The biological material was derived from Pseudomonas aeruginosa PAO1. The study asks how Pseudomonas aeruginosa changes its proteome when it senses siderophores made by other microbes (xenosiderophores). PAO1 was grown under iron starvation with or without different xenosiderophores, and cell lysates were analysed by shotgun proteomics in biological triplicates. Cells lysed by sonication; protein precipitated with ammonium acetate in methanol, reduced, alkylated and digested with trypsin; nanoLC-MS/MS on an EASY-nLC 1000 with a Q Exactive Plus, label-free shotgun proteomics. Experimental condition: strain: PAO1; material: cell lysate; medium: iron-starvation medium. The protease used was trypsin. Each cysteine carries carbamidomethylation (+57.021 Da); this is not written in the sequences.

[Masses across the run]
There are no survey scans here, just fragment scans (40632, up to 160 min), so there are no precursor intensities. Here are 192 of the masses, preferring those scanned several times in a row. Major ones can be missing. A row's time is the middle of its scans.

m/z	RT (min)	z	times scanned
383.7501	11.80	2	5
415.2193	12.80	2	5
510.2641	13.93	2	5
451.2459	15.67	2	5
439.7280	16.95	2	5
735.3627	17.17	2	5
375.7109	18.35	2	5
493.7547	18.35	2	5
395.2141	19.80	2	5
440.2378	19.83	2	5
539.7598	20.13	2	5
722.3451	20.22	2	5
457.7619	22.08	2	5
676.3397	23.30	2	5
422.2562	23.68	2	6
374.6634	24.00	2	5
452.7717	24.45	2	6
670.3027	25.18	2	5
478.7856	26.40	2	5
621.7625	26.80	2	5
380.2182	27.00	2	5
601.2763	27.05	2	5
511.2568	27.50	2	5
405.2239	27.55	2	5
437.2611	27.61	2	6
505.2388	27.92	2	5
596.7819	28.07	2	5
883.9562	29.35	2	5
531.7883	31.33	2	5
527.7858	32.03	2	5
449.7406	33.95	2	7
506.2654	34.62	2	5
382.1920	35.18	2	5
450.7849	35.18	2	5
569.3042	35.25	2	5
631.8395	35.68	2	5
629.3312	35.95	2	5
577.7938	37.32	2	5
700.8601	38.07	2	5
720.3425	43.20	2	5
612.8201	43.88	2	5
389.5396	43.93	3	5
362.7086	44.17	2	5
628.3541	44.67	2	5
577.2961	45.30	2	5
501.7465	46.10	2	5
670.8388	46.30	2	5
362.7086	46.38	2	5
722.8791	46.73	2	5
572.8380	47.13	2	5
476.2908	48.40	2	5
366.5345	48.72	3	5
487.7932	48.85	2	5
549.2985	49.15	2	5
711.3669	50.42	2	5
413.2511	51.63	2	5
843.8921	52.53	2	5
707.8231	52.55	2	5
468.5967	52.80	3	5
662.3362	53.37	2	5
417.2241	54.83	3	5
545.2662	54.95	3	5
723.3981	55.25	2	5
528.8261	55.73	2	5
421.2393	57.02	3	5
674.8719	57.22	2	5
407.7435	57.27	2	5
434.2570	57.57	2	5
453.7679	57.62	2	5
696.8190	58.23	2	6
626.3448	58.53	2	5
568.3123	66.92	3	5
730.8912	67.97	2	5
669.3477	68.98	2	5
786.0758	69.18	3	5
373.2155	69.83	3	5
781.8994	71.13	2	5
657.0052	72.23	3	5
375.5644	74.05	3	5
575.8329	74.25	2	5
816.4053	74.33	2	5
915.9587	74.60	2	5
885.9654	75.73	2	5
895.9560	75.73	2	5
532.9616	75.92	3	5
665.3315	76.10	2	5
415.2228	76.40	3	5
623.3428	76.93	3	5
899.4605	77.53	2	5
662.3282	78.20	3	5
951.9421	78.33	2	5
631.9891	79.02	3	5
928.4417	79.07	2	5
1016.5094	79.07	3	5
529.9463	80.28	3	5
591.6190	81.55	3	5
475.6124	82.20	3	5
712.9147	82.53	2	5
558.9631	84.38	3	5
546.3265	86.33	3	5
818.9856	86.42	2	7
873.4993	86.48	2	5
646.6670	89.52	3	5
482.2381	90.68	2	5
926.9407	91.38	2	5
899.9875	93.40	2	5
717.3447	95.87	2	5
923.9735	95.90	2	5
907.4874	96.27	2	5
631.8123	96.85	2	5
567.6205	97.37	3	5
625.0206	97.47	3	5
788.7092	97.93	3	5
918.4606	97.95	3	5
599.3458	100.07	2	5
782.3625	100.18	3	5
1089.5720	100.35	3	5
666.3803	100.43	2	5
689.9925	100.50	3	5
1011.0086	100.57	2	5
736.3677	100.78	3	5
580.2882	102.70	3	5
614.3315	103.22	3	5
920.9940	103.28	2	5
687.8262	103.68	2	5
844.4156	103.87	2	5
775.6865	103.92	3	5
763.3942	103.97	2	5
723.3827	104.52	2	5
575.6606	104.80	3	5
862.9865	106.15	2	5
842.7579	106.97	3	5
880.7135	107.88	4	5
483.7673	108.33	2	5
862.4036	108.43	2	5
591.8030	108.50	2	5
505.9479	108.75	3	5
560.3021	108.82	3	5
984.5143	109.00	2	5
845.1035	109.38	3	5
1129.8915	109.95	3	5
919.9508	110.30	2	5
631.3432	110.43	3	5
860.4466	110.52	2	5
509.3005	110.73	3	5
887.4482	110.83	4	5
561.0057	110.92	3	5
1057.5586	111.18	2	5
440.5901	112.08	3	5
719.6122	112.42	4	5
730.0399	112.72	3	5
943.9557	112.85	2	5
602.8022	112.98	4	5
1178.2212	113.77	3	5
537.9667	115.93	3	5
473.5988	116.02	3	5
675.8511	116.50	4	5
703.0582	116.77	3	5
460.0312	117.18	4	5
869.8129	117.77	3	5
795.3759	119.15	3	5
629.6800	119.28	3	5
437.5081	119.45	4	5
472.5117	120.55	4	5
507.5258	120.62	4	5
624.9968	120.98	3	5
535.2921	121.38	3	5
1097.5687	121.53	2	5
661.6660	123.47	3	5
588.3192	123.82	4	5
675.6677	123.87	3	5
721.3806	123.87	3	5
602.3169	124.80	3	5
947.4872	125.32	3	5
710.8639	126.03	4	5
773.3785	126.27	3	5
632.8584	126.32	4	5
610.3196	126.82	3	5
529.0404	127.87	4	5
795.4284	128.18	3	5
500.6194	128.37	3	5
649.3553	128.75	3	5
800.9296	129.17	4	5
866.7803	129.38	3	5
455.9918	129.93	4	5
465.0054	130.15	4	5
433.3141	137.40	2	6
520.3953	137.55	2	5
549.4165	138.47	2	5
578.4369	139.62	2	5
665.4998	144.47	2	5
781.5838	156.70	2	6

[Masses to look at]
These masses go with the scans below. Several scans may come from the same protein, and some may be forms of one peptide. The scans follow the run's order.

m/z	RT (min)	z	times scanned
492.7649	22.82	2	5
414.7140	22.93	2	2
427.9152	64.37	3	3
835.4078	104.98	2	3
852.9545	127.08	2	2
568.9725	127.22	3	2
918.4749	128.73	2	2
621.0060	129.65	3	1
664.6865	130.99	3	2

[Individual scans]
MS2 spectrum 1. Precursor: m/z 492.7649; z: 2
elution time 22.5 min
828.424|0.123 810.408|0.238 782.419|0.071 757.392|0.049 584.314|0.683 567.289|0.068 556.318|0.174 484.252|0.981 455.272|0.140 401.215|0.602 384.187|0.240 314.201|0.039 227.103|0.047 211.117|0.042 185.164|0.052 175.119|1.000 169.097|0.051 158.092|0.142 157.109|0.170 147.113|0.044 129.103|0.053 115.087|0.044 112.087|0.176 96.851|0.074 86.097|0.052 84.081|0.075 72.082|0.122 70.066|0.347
Explained peaks: 175.119 y1 | 401.215 y3 | 757.392 y6 | 828.424 y7 | 455.272 b4 | 584.314 b5 | 810.408 b7 | 157.109 y1-H2O | 158.092 y1-NH3 | 384.187 y3-NH3 | 211.117 b2-NH3 | 567.289 b5-NH3 | 556.318 a5 | 782.419 a7 | 484.252 parent-NH3++ | 227.103 int EP | 70.066 imm P | 72.082 imm V | 112.087 imm R-NH3
Proposed sequence: RAVQEPER (almost certain, 99%)

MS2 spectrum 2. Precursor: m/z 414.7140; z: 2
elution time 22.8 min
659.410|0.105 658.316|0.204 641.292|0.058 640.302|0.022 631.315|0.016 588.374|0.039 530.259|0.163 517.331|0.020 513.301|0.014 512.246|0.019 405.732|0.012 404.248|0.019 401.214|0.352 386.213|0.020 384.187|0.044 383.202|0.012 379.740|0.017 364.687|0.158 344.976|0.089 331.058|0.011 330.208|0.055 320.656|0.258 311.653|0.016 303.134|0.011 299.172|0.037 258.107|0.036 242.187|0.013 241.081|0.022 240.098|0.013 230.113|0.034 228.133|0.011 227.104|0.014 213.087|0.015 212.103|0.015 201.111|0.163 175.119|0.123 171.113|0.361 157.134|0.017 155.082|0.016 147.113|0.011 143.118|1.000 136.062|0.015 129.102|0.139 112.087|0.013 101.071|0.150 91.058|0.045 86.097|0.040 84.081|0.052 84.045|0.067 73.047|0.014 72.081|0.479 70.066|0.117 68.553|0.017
Compared with scan 1, the neutral mass is about 156.10 Da lighter. Shared peaks include that scan's y1 and y3. Shifted by that mass: scan 1's b4 to 299.172 (b3 here).
Explained peaks: 175.119 y1 | 401.214 y3 | 530.259 y4 | 658.316 y5 | 171.113 b2 | 299.172 b3 | 383.202 y3-H2O | 384.187 y3-NH3 | 512.246 y4-H2O | 640.302 y5-H2O | 641.292 y5-NH3 | 320.656 y5-H2O++ | 143.118 a2 | 227.104 int EP | 228.133 int VQ | 230.113 int QE-CO | 240.098 int QE-H2O | 258.107 int QE | 70.066 imm P | 72.081 imm V | 84.045 imm E-H2O | 101.071 imm Q | 112.087 imm R-NH3
Proposed sequence: AVQEPER (almost certain, 98%)

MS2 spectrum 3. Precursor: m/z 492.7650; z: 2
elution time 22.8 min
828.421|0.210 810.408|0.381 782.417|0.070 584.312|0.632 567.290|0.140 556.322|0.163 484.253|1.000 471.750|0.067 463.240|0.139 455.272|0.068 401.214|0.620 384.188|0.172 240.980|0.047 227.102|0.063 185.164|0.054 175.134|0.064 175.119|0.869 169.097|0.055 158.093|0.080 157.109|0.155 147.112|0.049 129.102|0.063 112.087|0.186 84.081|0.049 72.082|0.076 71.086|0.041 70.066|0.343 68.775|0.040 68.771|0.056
The same precursor as scan 1 and at about the same time. Shared peaks include scan 1's b4, b5, b7, y1, y3 and y7.
Explained peaks: 175.119 y1 | 401.214 y3 | 828.421 y7 | 455.272 b4 | 584.312 b5 | 810.408 b7 | 157.109 y1-H2O | 158.093 y1-NH3 | 384.188 y3-NH3 | 567.290 b5-NH3 | 556.322 a5 | 782.417 a7 | 484.253 parent-NH3++ | 227.102 int EP | 70.066 imm P | 72.082 imm V | 112.087 imm R-NH3
Proposed sequence: RAVQEPER (almost certain, 98%)

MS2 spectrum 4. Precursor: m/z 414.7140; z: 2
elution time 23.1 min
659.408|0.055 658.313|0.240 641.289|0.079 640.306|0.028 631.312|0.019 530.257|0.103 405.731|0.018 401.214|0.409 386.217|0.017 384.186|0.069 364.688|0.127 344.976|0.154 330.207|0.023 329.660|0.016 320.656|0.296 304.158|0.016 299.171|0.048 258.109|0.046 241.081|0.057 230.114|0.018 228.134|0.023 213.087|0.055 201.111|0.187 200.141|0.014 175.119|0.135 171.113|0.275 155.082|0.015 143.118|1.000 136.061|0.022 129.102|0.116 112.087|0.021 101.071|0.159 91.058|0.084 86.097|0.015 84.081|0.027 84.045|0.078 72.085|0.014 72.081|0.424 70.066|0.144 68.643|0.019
Same precursor as scan 2 and at about the same time. Shared peaks include that scan's b2, b3, y1, y3, y4 and y5.
Explained peaks: 175.119 y1 | 304.158 y2 | 401.214 y3 | 530.257 y4 | 658.313 y5 | 329.660 y5++ | 171.113 b2 | 299.171 b3 | 384.186 y3-NH3 | 640.306 y5-H2O | 641.289 y5-NH3 | 320.656 y5-H2O++ | 143.118 a2 | 200.141 int VQ-CO | 228.134 int VQ | 230.114 int QE-CO | 258.109 int QE | 70.066 imm P | 72.081 imm V | 84.045 imm E-H2O | 101.071 imm Q | 112.087 imm R-NH3
Proposed sequence: AVQEPER (almost certain, 99%)

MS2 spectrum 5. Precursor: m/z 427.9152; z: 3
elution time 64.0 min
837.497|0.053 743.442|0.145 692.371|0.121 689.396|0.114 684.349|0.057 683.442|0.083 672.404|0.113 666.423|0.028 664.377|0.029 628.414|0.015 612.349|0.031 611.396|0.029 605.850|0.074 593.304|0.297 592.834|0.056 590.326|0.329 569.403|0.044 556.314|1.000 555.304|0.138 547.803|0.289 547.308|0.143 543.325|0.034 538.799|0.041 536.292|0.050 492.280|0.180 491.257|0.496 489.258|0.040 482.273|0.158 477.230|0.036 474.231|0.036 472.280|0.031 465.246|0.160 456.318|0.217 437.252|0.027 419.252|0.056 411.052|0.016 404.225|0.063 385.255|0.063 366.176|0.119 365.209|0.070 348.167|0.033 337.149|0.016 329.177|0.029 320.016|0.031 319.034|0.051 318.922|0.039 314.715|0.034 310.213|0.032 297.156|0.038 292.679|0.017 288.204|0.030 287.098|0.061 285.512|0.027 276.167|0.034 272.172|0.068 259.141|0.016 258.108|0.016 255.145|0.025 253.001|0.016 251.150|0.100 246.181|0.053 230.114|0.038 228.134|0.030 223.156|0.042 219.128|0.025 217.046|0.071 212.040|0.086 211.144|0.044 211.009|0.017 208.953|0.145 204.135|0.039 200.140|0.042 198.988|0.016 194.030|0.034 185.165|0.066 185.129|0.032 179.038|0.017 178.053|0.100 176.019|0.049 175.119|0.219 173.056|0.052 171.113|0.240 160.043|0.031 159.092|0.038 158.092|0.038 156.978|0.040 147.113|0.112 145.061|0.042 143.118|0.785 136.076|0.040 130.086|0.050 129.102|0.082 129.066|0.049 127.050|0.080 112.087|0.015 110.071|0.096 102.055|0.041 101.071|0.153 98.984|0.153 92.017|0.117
Relative to scan 4, the neutral mass is about 453.31 Da heavier. Shared peaks include scan 4's b2 and y1. Shifted by that mass, divided by the ion's charge: scan 4's y5++ to 556.314 (y9++ here).
Explained peaks: 175.119 y1 | 288.204 y2 | 314.715 y5++ | 492.280 y8++ | 556.314 y9++ | 605.850 y10++ | 171.113 b2 | 158.092 y1-NH3 | 611.396 y5-NH3 | 837.497 y7-NH3 | 419.252 y7-NH3++ | 547.308 y9-H2O++ | 547.803 y9-NH3++ | 489.258 b9-NH3++ | 143.118 a2 | 101.071 imm Q | 102.055 imm E | 112.087 imm R-NH3
Proposed sequence: AVQEPERLALR (almost certain, 99%)
Probable second peptide in the scan: HIDVQVVSQTR, charge 3, m/z 427.90; its peaks: 251.150 b2 | 276.167 y2 | 366.176 b3 | 404.225 y3 | 465.246 b4 | 491.257 y4 | 590.326 y5 | 593.304 b5 | 689.396 y6 | 692.371 b6

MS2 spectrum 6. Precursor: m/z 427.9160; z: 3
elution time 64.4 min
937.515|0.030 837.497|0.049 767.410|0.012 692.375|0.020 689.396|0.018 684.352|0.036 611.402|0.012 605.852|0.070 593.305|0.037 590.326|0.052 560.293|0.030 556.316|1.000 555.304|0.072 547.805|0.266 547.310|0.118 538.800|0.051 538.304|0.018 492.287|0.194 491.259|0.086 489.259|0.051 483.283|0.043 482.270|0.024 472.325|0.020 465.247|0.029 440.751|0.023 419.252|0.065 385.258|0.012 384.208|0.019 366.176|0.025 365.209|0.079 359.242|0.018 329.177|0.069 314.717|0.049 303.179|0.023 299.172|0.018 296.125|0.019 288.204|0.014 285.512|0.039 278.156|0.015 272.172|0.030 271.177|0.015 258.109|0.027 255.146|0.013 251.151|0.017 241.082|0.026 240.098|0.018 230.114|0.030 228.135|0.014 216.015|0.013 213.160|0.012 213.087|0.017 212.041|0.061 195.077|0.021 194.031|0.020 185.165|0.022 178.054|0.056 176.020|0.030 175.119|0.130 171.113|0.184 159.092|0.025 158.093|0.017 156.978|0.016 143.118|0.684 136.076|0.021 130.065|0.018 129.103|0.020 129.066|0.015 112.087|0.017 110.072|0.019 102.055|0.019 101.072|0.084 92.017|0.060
Same precursor as scan 5 and at about the same time. Recurring here: scan 5's b2, y1, y2, y5++, y8++, y9++ and y10++.
Explained peaks: 175.119 y1 | 288.204 y2 | 359.242 y3 | 472.325 y4 | 314.717 y5++ | 492.287 y8++ | 556.316 y9++ | 605.852 y10++ | 171.113 b2 | 299.172 b3 | 158.093 y1-NH3 | 611.402 y5-NH3 | 837.497 y7-NH3 | 419.252 y7-NH3++ | 483.283 y8-H2O++ | 547.310 y9-H2O++ | 547.805 y9-NH3++ | 489.259 b9-NH3++ | 143.118 a2 | 271.177 a3 | 228.135 int VQ | 230.114 int QE-CO | 240.098 int QE-H2O | 258.109 int QE | 101.072 imm Q | 102.055 imm E | 112.087 imm R-NH3
Proposed sequence: AVQEPERLALR (almost certain, 99%)
Probable second peptide in the scan: HIDVQVVSQTR, charge 3, m/z 427.90; its peaks: 251.151 b2 | 366.176 b3 | 465.247 b4 | 491.259 y4 | 590.326 y5 | 593.305 b5 | 689.396 y6 | 692.375 b6

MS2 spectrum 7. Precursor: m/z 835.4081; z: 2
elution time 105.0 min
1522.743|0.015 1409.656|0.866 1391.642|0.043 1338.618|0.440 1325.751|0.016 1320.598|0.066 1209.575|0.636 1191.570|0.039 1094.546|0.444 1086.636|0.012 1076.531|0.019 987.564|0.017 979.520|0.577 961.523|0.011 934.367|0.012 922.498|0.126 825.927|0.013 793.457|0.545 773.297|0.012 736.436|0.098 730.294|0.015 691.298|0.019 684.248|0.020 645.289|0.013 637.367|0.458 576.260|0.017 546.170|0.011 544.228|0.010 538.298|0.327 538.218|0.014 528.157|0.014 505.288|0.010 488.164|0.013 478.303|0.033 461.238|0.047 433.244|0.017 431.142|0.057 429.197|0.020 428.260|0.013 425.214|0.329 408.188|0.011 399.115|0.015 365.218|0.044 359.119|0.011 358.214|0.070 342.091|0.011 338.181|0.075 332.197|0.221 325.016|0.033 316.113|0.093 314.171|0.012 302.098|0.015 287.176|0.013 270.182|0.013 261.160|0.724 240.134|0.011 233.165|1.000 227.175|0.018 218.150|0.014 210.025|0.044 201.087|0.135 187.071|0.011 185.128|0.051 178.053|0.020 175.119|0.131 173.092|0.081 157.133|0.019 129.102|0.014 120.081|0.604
Explained peaks: 175.119 y1 | 338.181 y2 | 425.214 y3 | 538.298 y4 | 637.367 y5 | 736.436 y6 | 793.457 y7 | 922.498 y8 | 979.520 y9 | 1094.546 y10 | 1209.575 y11 | 1338.618 y12 | 1409.656 y13 | 1522.743 y14 | 261.160 b2 | 332.197 b3 | 461.238 b4 | 576.260 b5 | 691.298 b6 | 408.188 y3-NH3 | 1076.531 y10-H2O | 1191.570 y11-H2O | 1320.598 y12-H2O | 1391.642 y13-H2O | 233.165 a2 | 433.244 a4 | 157.133 int LA-CO | 173.092 int AE-CO | 185.128 int LA | 187.071 int GE | 201.087 int AE | 302.098 int DGE | 314.171 int LAE | 316.113 int AED | 359.119 int DGEG | 429.197 int LAED | 431.142 int AEDD | 120.081 imm F
Proposed sequence: FLAEDDGEGVVLSYR (almost certain, 99%)

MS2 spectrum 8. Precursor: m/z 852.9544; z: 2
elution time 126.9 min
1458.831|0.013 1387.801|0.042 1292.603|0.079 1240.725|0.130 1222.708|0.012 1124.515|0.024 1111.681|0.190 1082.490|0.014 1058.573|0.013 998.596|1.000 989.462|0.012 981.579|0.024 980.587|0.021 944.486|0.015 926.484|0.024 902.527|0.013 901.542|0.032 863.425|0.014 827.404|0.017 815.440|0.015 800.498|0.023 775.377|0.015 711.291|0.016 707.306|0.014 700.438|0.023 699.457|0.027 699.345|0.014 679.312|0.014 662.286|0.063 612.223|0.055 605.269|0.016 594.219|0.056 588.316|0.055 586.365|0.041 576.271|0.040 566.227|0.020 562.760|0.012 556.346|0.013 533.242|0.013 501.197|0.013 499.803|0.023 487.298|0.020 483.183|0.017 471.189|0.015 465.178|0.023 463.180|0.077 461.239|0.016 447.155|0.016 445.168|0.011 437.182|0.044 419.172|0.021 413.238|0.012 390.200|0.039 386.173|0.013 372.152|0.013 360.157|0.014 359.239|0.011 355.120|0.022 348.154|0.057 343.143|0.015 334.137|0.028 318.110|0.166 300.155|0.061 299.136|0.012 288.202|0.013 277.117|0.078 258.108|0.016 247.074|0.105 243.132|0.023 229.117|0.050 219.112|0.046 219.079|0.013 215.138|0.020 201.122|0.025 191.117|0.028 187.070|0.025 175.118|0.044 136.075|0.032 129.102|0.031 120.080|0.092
Explained peaks: 175.118 y1 | 288.202 y2 | 359.239 y3 | 487.298 y4 | 586.365 y5 | 699.457 y6 | 800.498 y7 | 901.542 y8 | 998.596 y9 | 499.803 y9++ | 1111.681 y10 | 556.346 y10++ | 1240.725 y11 | 1387.801 y12 | 1458.831 y13 | 247.074 b2 | 318.110 b3 | 465.178 b4 | 594.219 b5 | 707.306 b6 | 980.587 y9-H2O | 981.579 y9-NH3 | 1222.708 y11-H2O | 219.079 a2 | 437.182 a4 | 566.227 a5 | 679.312 a6 | 187.070 int DA | 191.117 int AF-CO | 215.138 int TL | 219.112 int AF | 243.132 int EL | 277.117 int FE | 300.155 int PTT | 334.137 int DAF | 348.154 int AFE | 390.200 int FEL | 413.238 int LPTT | 461.239 int AFEL | 463.180 int DAFE | 120.080 imm F
Proposed sequence: MDAFELPTTLVQALR (almost certain, 99%)

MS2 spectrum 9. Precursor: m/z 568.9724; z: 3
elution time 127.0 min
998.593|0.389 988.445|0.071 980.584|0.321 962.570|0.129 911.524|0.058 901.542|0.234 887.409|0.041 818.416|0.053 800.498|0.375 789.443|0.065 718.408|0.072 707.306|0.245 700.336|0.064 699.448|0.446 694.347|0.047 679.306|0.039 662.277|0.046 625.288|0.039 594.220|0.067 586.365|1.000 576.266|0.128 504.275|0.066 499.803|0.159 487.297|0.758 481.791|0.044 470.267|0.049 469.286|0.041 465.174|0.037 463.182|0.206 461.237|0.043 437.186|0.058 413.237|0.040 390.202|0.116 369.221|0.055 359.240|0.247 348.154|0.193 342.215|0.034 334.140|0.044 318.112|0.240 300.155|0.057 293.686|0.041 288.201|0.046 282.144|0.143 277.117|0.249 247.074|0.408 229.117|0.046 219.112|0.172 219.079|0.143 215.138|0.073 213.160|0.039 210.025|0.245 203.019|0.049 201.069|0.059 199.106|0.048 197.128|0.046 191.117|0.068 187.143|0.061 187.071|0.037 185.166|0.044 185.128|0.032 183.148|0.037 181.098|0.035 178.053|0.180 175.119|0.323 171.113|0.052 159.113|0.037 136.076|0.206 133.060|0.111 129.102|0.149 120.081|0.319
The same neutral mass as scan 8, in a different charge state and at about the same time. Shared peaks include scan 8's y3, y4, y5, y6, y7, y8, y9 and y9++.
Explained peaks: 175.119 y1 | 288.201 y2 | 359.240 y3 | 487.297 y4 | 586.365 y5 | 293.686 y5++ | 699.448 y6 | 800.498 y7 | 901.542 y8 | 998.593 y9 | 499.803 y9++ | 247.074 b2 | 318.112 b3 | 465.174 b4 | 594.220 b5 | 707.306 b6 | 342.215 y3-NH3 | 469.286 y4-H2O | 470.267 y4-NH3 | 980.584 y9-H2O | 988.445 b9-H2O | 219.079 a2 | 437.186 a4 | 679.306 a6 | 171.113 int PT-CO | 181.098 int PT-H2O | 185.128 int AL | 185.166 int LV-CO | 187.071 int DA | 187.143 int TL-CO | 191.117 int AF-CO | 197.128 int TL-H2O | 199.106 int PT | 213.160 int LV | 215.138 int TL | 219.112 int AF | 277.117 int FE | 282.144 int PTT-H2O | 300.155 int PTT | 334.140 int DAF | 348.154 int AFE | 390.202 int FEL | 413.237 int LPTT | 461.237 int AFEL | 463.182 int DAFE | 120.081 imm F
Proposed sequence: MDAFELPTTLVQALR (almost certain, 99%)

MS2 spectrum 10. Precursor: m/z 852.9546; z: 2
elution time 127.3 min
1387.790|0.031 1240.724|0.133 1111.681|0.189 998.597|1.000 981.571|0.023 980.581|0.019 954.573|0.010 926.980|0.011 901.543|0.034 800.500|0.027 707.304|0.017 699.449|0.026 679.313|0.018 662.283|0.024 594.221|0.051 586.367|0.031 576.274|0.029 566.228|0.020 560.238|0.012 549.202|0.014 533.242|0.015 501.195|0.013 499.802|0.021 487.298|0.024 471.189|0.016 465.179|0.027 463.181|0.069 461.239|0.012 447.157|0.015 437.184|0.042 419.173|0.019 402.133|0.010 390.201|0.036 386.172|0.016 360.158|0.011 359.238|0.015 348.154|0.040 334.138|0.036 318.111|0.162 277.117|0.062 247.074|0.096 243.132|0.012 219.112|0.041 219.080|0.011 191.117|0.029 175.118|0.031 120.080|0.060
The same precursor as scan 8 and at about the same time. The peaks in common include scan 8's y6, y7, y8, y9, y9++, y10, y11 and y12.
Explained peaks: 175.118 y1 | 359.238 y3 | 487.298 y4 | 586.367 y5 | 699.449 y6 | 800.500 y7 | 901.543 y8 | 998.597 y9 | 499.802 y9++ | 1111.681 y10 | 1240.724 y11 | 1387.790 y12 | 247.074 b2 | 318.111 b3 | 465.179 b4 | 594.221 b5 | 707.304 b6 | 980.581 y9-H2O | 981.571 y9-NH3 | 219.080 a2 | 437.184 a4 | 566.228 a5 | 679.313 a6 | 191.117 int AF-CO | 219.112 int AF | 243.132 int EL | 277.117 int FE | 334.138 int DAF | 348.154 int AFE | 390.201 int FEL | 461.239 int AFEL | 463.181 int DAFE | 120.080 imm F
Proposed sequence: MDAFELPTTLVQALR (almost certain, 99%)

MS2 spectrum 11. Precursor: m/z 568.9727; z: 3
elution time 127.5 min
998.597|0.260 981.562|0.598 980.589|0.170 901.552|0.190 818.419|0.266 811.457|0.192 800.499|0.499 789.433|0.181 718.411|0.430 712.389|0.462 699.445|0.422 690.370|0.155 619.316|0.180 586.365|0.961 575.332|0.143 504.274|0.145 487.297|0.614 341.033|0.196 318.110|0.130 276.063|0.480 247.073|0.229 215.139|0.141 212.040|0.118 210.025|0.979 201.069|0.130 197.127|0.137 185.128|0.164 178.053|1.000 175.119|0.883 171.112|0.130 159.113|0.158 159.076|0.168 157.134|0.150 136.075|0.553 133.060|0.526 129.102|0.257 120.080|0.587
The same precursor as scan 9 and at about the same time. Shared peaks include that scan's b3, y1, y4, y5, y6, y7, y8 and y9.
Explained peaks: 175.119 y1 | 487.297 y4 | 586.365 y5 | 699.445 y6 | 800.499 y7 | 901.552 y8 | 998.597 y9 | 247.073 b2 | 318.110 b3 | 980.589 y9-H2O | 981.562 y9-NH3 | 157.134 int AL-CO | 185.128 int AL | 197.127 int TL-H2O | 215.139 int TL | 120.080 imm F
Proposed sequence: MDAFELPTTLVQALR (almost certain, 99%)

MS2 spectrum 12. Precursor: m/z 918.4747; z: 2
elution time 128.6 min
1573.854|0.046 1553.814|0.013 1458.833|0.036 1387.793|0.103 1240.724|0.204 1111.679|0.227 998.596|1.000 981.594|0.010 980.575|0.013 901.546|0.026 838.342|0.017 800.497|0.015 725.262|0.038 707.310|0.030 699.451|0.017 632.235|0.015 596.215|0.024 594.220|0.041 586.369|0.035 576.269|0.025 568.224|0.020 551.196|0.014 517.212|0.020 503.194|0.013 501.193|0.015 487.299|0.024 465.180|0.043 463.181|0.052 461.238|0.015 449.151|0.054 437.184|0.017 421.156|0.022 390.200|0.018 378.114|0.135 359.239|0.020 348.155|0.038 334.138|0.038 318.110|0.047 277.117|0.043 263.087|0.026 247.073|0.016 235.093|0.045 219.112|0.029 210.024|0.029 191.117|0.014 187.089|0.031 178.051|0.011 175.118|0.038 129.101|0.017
Against scan 11, this peptide measures about 131.04 Da heavier. The peaks in common include scan 11's y1, y4, y5, y6, y7, y8 and y9. Moved by the same mass: scan 11's b2 to 378.114 (b3 here), b3 to 449.151 (b4 here).
Explained peaks: 175.118 y1 | 359.239 y3 | 487.299 y4 | 586.369 y5 | 699.451 y6 | 800.497 y7 | 901.546 y8 | 998.596 y9 | 1111.679 y10 | 1240.724 y11 | 1387.793 y12 | 1458.833 y13 | 1573.854 y14 | 263.087 b2 | 378.114 b3 | 449.151 b4 | 596.215 b5 | 725.262 b6 | 838.342 b7 | 235.093 a2 | 421.156 a4 | 568.224 a5 | 191.117 int AF-CO | 219.112 int AF | 247.073 int MD | 277.117 int FE | 318.110 int MDA | 334.138 int DAF | 348.155 int AFE | 390.200 int FEL | 461.238 int AFEL | 463.181 int DAFE | 465.180 int MDAF
Proposed sequence: MMDAFELPTTLVQALR (almost certain, 99%)

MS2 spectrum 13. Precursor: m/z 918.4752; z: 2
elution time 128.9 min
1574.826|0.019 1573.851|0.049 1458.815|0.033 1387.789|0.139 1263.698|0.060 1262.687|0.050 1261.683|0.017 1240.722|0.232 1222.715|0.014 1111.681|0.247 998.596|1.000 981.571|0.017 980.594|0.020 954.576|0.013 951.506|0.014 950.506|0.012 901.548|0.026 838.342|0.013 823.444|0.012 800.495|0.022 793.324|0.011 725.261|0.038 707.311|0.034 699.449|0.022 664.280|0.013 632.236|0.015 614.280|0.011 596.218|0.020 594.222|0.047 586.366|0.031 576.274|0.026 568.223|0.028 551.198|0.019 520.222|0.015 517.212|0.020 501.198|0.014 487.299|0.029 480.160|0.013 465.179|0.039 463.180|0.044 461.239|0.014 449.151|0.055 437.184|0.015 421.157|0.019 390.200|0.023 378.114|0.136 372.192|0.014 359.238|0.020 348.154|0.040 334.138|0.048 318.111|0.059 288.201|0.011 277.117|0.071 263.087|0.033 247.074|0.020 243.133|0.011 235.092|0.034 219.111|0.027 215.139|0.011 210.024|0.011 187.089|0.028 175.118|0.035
The same precursor as scan 12 and at about the same time. The peaks in common include that scan's y7, y8, y9, y10, y11, y12, y13 and y14.
Explained peaks: 175.118 y1 | 288.201 y2 | 359.238 y3 | 487.299 y4 | 586.366 y5 | 699.449 y6 | 800.495 y7 | 901.548 y8 | 998.596 y9 | 1111.681 y10 | 1240.722 y11 | 1387.789 y12 | 1458.815 y13 | 1573.851 y14 | 263.087 b2 | 378.114 b3 | 449.151 b4 | 596.218 b5 | 725.261 b6 | 838.342 b7 | 980.594 y9-H2O | 981.571 y9-NH3 | 1222.715 y11-H2O | 235.092 a2 | 421.157 a4 | 568.223 a5 | 215.139 int TL | 219.111 int AF | 243.133 int EL | 247.074 int MD | 277.117 int FE | 318.111 int MDA | 334.138 int DAF | 348.154 int AFE | 372.192 int FEL-H2O | 390.200 int FEL | 461.239 int AFEL | 463.180 int DAFE | 465.179 int MDAF
Proposed sequence: MMDAFELPTTLVQALR (almost certain, 99%)

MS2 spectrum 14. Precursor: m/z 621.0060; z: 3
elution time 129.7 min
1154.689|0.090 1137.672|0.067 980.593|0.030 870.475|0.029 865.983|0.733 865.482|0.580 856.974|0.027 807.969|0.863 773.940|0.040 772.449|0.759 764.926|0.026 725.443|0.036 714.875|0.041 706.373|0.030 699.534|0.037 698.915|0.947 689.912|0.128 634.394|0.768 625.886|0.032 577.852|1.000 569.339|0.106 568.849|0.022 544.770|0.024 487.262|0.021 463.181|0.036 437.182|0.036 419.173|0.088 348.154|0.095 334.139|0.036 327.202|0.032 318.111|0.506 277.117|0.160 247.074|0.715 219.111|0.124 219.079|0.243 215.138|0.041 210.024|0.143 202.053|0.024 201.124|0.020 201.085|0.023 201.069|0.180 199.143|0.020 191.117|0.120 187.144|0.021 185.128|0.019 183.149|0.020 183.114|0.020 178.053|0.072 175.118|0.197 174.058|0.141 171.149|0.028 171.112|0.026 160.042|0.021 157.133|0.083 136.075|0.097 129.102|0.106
Compared with scan 11, the neutral mass is about 156.10 Da heavier. Recurring here: scan 11's b2, b3 and y1. Moved by the same mass: scan 11's y9 to 1154.689 (y10 here).
Explained peaks: 175.118 y1 | 1154.689 y10 | 577.852 y10++ | 634.394 y11++ | 698.915 y12++ | 772.449 y13++ | 807.969 y14++ | 865.482 y15++ | 247.074 b2 | 318.111 b3 | 725.443 y6-NH3 | 1137.672 y10-NH3 | 568.849 y10-H2O++ | 569.339 y10-NH3++ | 625.886 y11-NH3++ | 689.912 y12-H2O++ | 856.974 y15-NH3++ | 219.079 a2 | 157.133 int AL-CO | 185.128 int AL | 187.144 int TL-CO | 191.117 int AF-CO | 215.138 int TL | 219.111 int AF | 277.117 int FE | 334.139 int DAF | 348.154 int AFE | 463.181 int DAFE | 865.983 y15++ M+1
Proposed sequence: MDAFELPTTLVQALRR (highly likely, 90%)

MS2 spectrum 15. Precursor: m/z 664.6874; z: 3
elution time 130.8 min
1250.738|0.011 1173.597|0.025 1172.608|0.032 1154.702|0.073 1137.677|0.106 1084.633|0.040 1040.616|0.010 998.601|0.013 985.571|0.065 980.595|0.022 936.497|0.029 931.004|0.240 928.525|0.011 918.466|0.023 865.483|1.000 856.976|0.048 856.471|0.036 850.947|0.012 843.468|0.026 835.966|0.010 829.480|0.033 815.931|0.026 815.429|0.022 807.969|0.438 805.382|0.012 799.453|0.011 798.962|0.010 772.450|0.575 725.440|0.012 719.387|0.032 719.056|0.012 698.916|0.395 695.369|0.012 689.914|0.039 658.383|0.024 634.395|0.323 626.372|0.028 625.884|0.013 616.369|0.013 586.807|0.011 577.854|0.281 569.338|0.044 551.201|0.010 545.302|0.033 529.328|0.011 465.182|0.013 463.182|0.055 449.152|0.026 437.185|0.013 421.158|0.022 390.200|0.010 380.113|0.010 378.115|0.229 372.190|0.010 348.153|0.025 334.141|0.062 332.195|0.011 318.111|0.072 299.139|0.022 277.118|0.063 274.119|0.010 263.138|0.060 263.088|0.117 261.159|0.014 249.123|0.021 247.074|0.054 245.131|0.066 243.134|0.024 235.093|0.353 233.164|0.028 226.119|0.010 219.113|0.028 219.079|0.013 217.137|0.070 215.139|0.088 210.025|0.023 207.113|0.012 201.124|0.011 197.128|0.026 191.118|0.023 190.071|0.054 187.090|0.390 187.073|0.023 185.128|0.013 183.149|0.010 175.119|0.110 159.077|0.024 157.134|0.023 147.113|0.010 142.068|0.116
Compared with scan 14, the neutral mass is about 131.04 Da heavier. Recurring here: that scan's y1, y10, y10++, y11++, y12++, y13++, y14++ and y15++. Shifted by that mass: scan 14's b2 to 378.115 (b3 here), b3 to 449.152 (b4 here).
Explained peaks: 175.119 y1 | 529.328 y9++ | 1154.702 y10 | 577.854 y10++ | 634.395 y11++ | 698.916 y12++ | 772.450 y13++ | 807.969 y14++ | 865.483 y15++ | 931.004 y16++ | 263.088 b2 | 378.115 b3 | 449.152 b4 | 626.372 y5-NH3 | 725.440 y6-NH3 | 1040.616 y9-NH3 | 1137.677 y10-NH3 | 569.338 y10-NH3++ | 625.884 y11-NH3++ | 689.914 y12-H2O++ | 798.962 y14-H2O++ | 799.453 y14-NH3++ | 856.471 y15-H2O++ | 856.976 y15-NH3++ | 235.093 a2 | 421.158 a4 | 157.134 int AL-CO | 159.077 int DA-CO | 185.128 int AL | 187.073 int DA | 191.118 int AF-CO | 197.128 int TL-H2O | 215.139 int TL | 219.079 int MD-CO | 219.113 int AF | 243.134 int EL | 247.074 int MD | 249.123 int FE-CO | 277.118 int FE | 318.111 int MDA | 334.141 int DAF | 348.153 int AFE | 372.190 int FEL-H2O | 390.200 int FEL | 463.182 int DAFE | 465.182 int MDAF
Proposed sequence: MMDAFELPTTLVQALRR (almost certain, 99%)

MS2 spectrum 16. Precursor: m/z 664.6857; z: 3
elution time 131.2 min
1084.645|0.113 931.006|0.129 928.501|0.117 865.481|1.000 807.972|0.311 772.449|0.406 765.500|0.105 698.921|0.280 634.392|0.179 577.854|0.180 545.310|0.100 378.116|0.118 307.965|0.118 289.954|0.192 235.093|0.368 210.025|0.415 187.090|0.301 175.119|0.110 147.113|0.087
Same precursor as scan 15 and at about the same time. Shared peaks include that scan's y1, y10++, y11++, y12++, y13++, y14++, y15++ and y16++.
Explained peaks: 175.119 y1 | 577.854 y10++ | 634.392 y11++ | 698.921 y12++ | 772.449 y13++ | 807.972 y14++ | 865.481 y15++ | 931.006 y16++ | 378.116 b3 | 235.093 a2
Proposed sequence: MMDAFELPTTLVQALRR (almost certain, 99%)

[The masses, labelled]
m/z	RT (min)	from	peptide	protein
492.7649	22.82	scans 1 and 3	RAVQEPER	pvdL
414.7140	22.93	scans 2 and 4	AVQEPER	pvdL
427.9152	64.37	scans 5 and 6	AVQEPERLALR	pvdL
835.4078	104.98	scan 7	FLAEDDGEGVVLSYR	pvdL
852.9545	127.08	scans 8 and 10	MDAFELPTTLVQALR	pvdL
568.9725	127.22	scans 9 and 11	MDAFELPTTLVQALR	pvdL
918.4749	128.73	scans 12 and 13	MMDAFELPTTLVQALR	pvdL
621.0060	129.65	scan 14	MDAFELPTTLVQALRR	pvdL
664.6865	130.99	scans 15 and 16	MMDAFELPTTLVQALRR	pvdL

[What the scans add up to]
- Scans 1, 2, 3, 4, 5, 6, 7, 8, 9, 10, 11, 12, 13, 14, 15 and 16: 8 peptides of PvdL (pvdL, Q9I157). These scans cover residues 1-44 of its 4342 residues.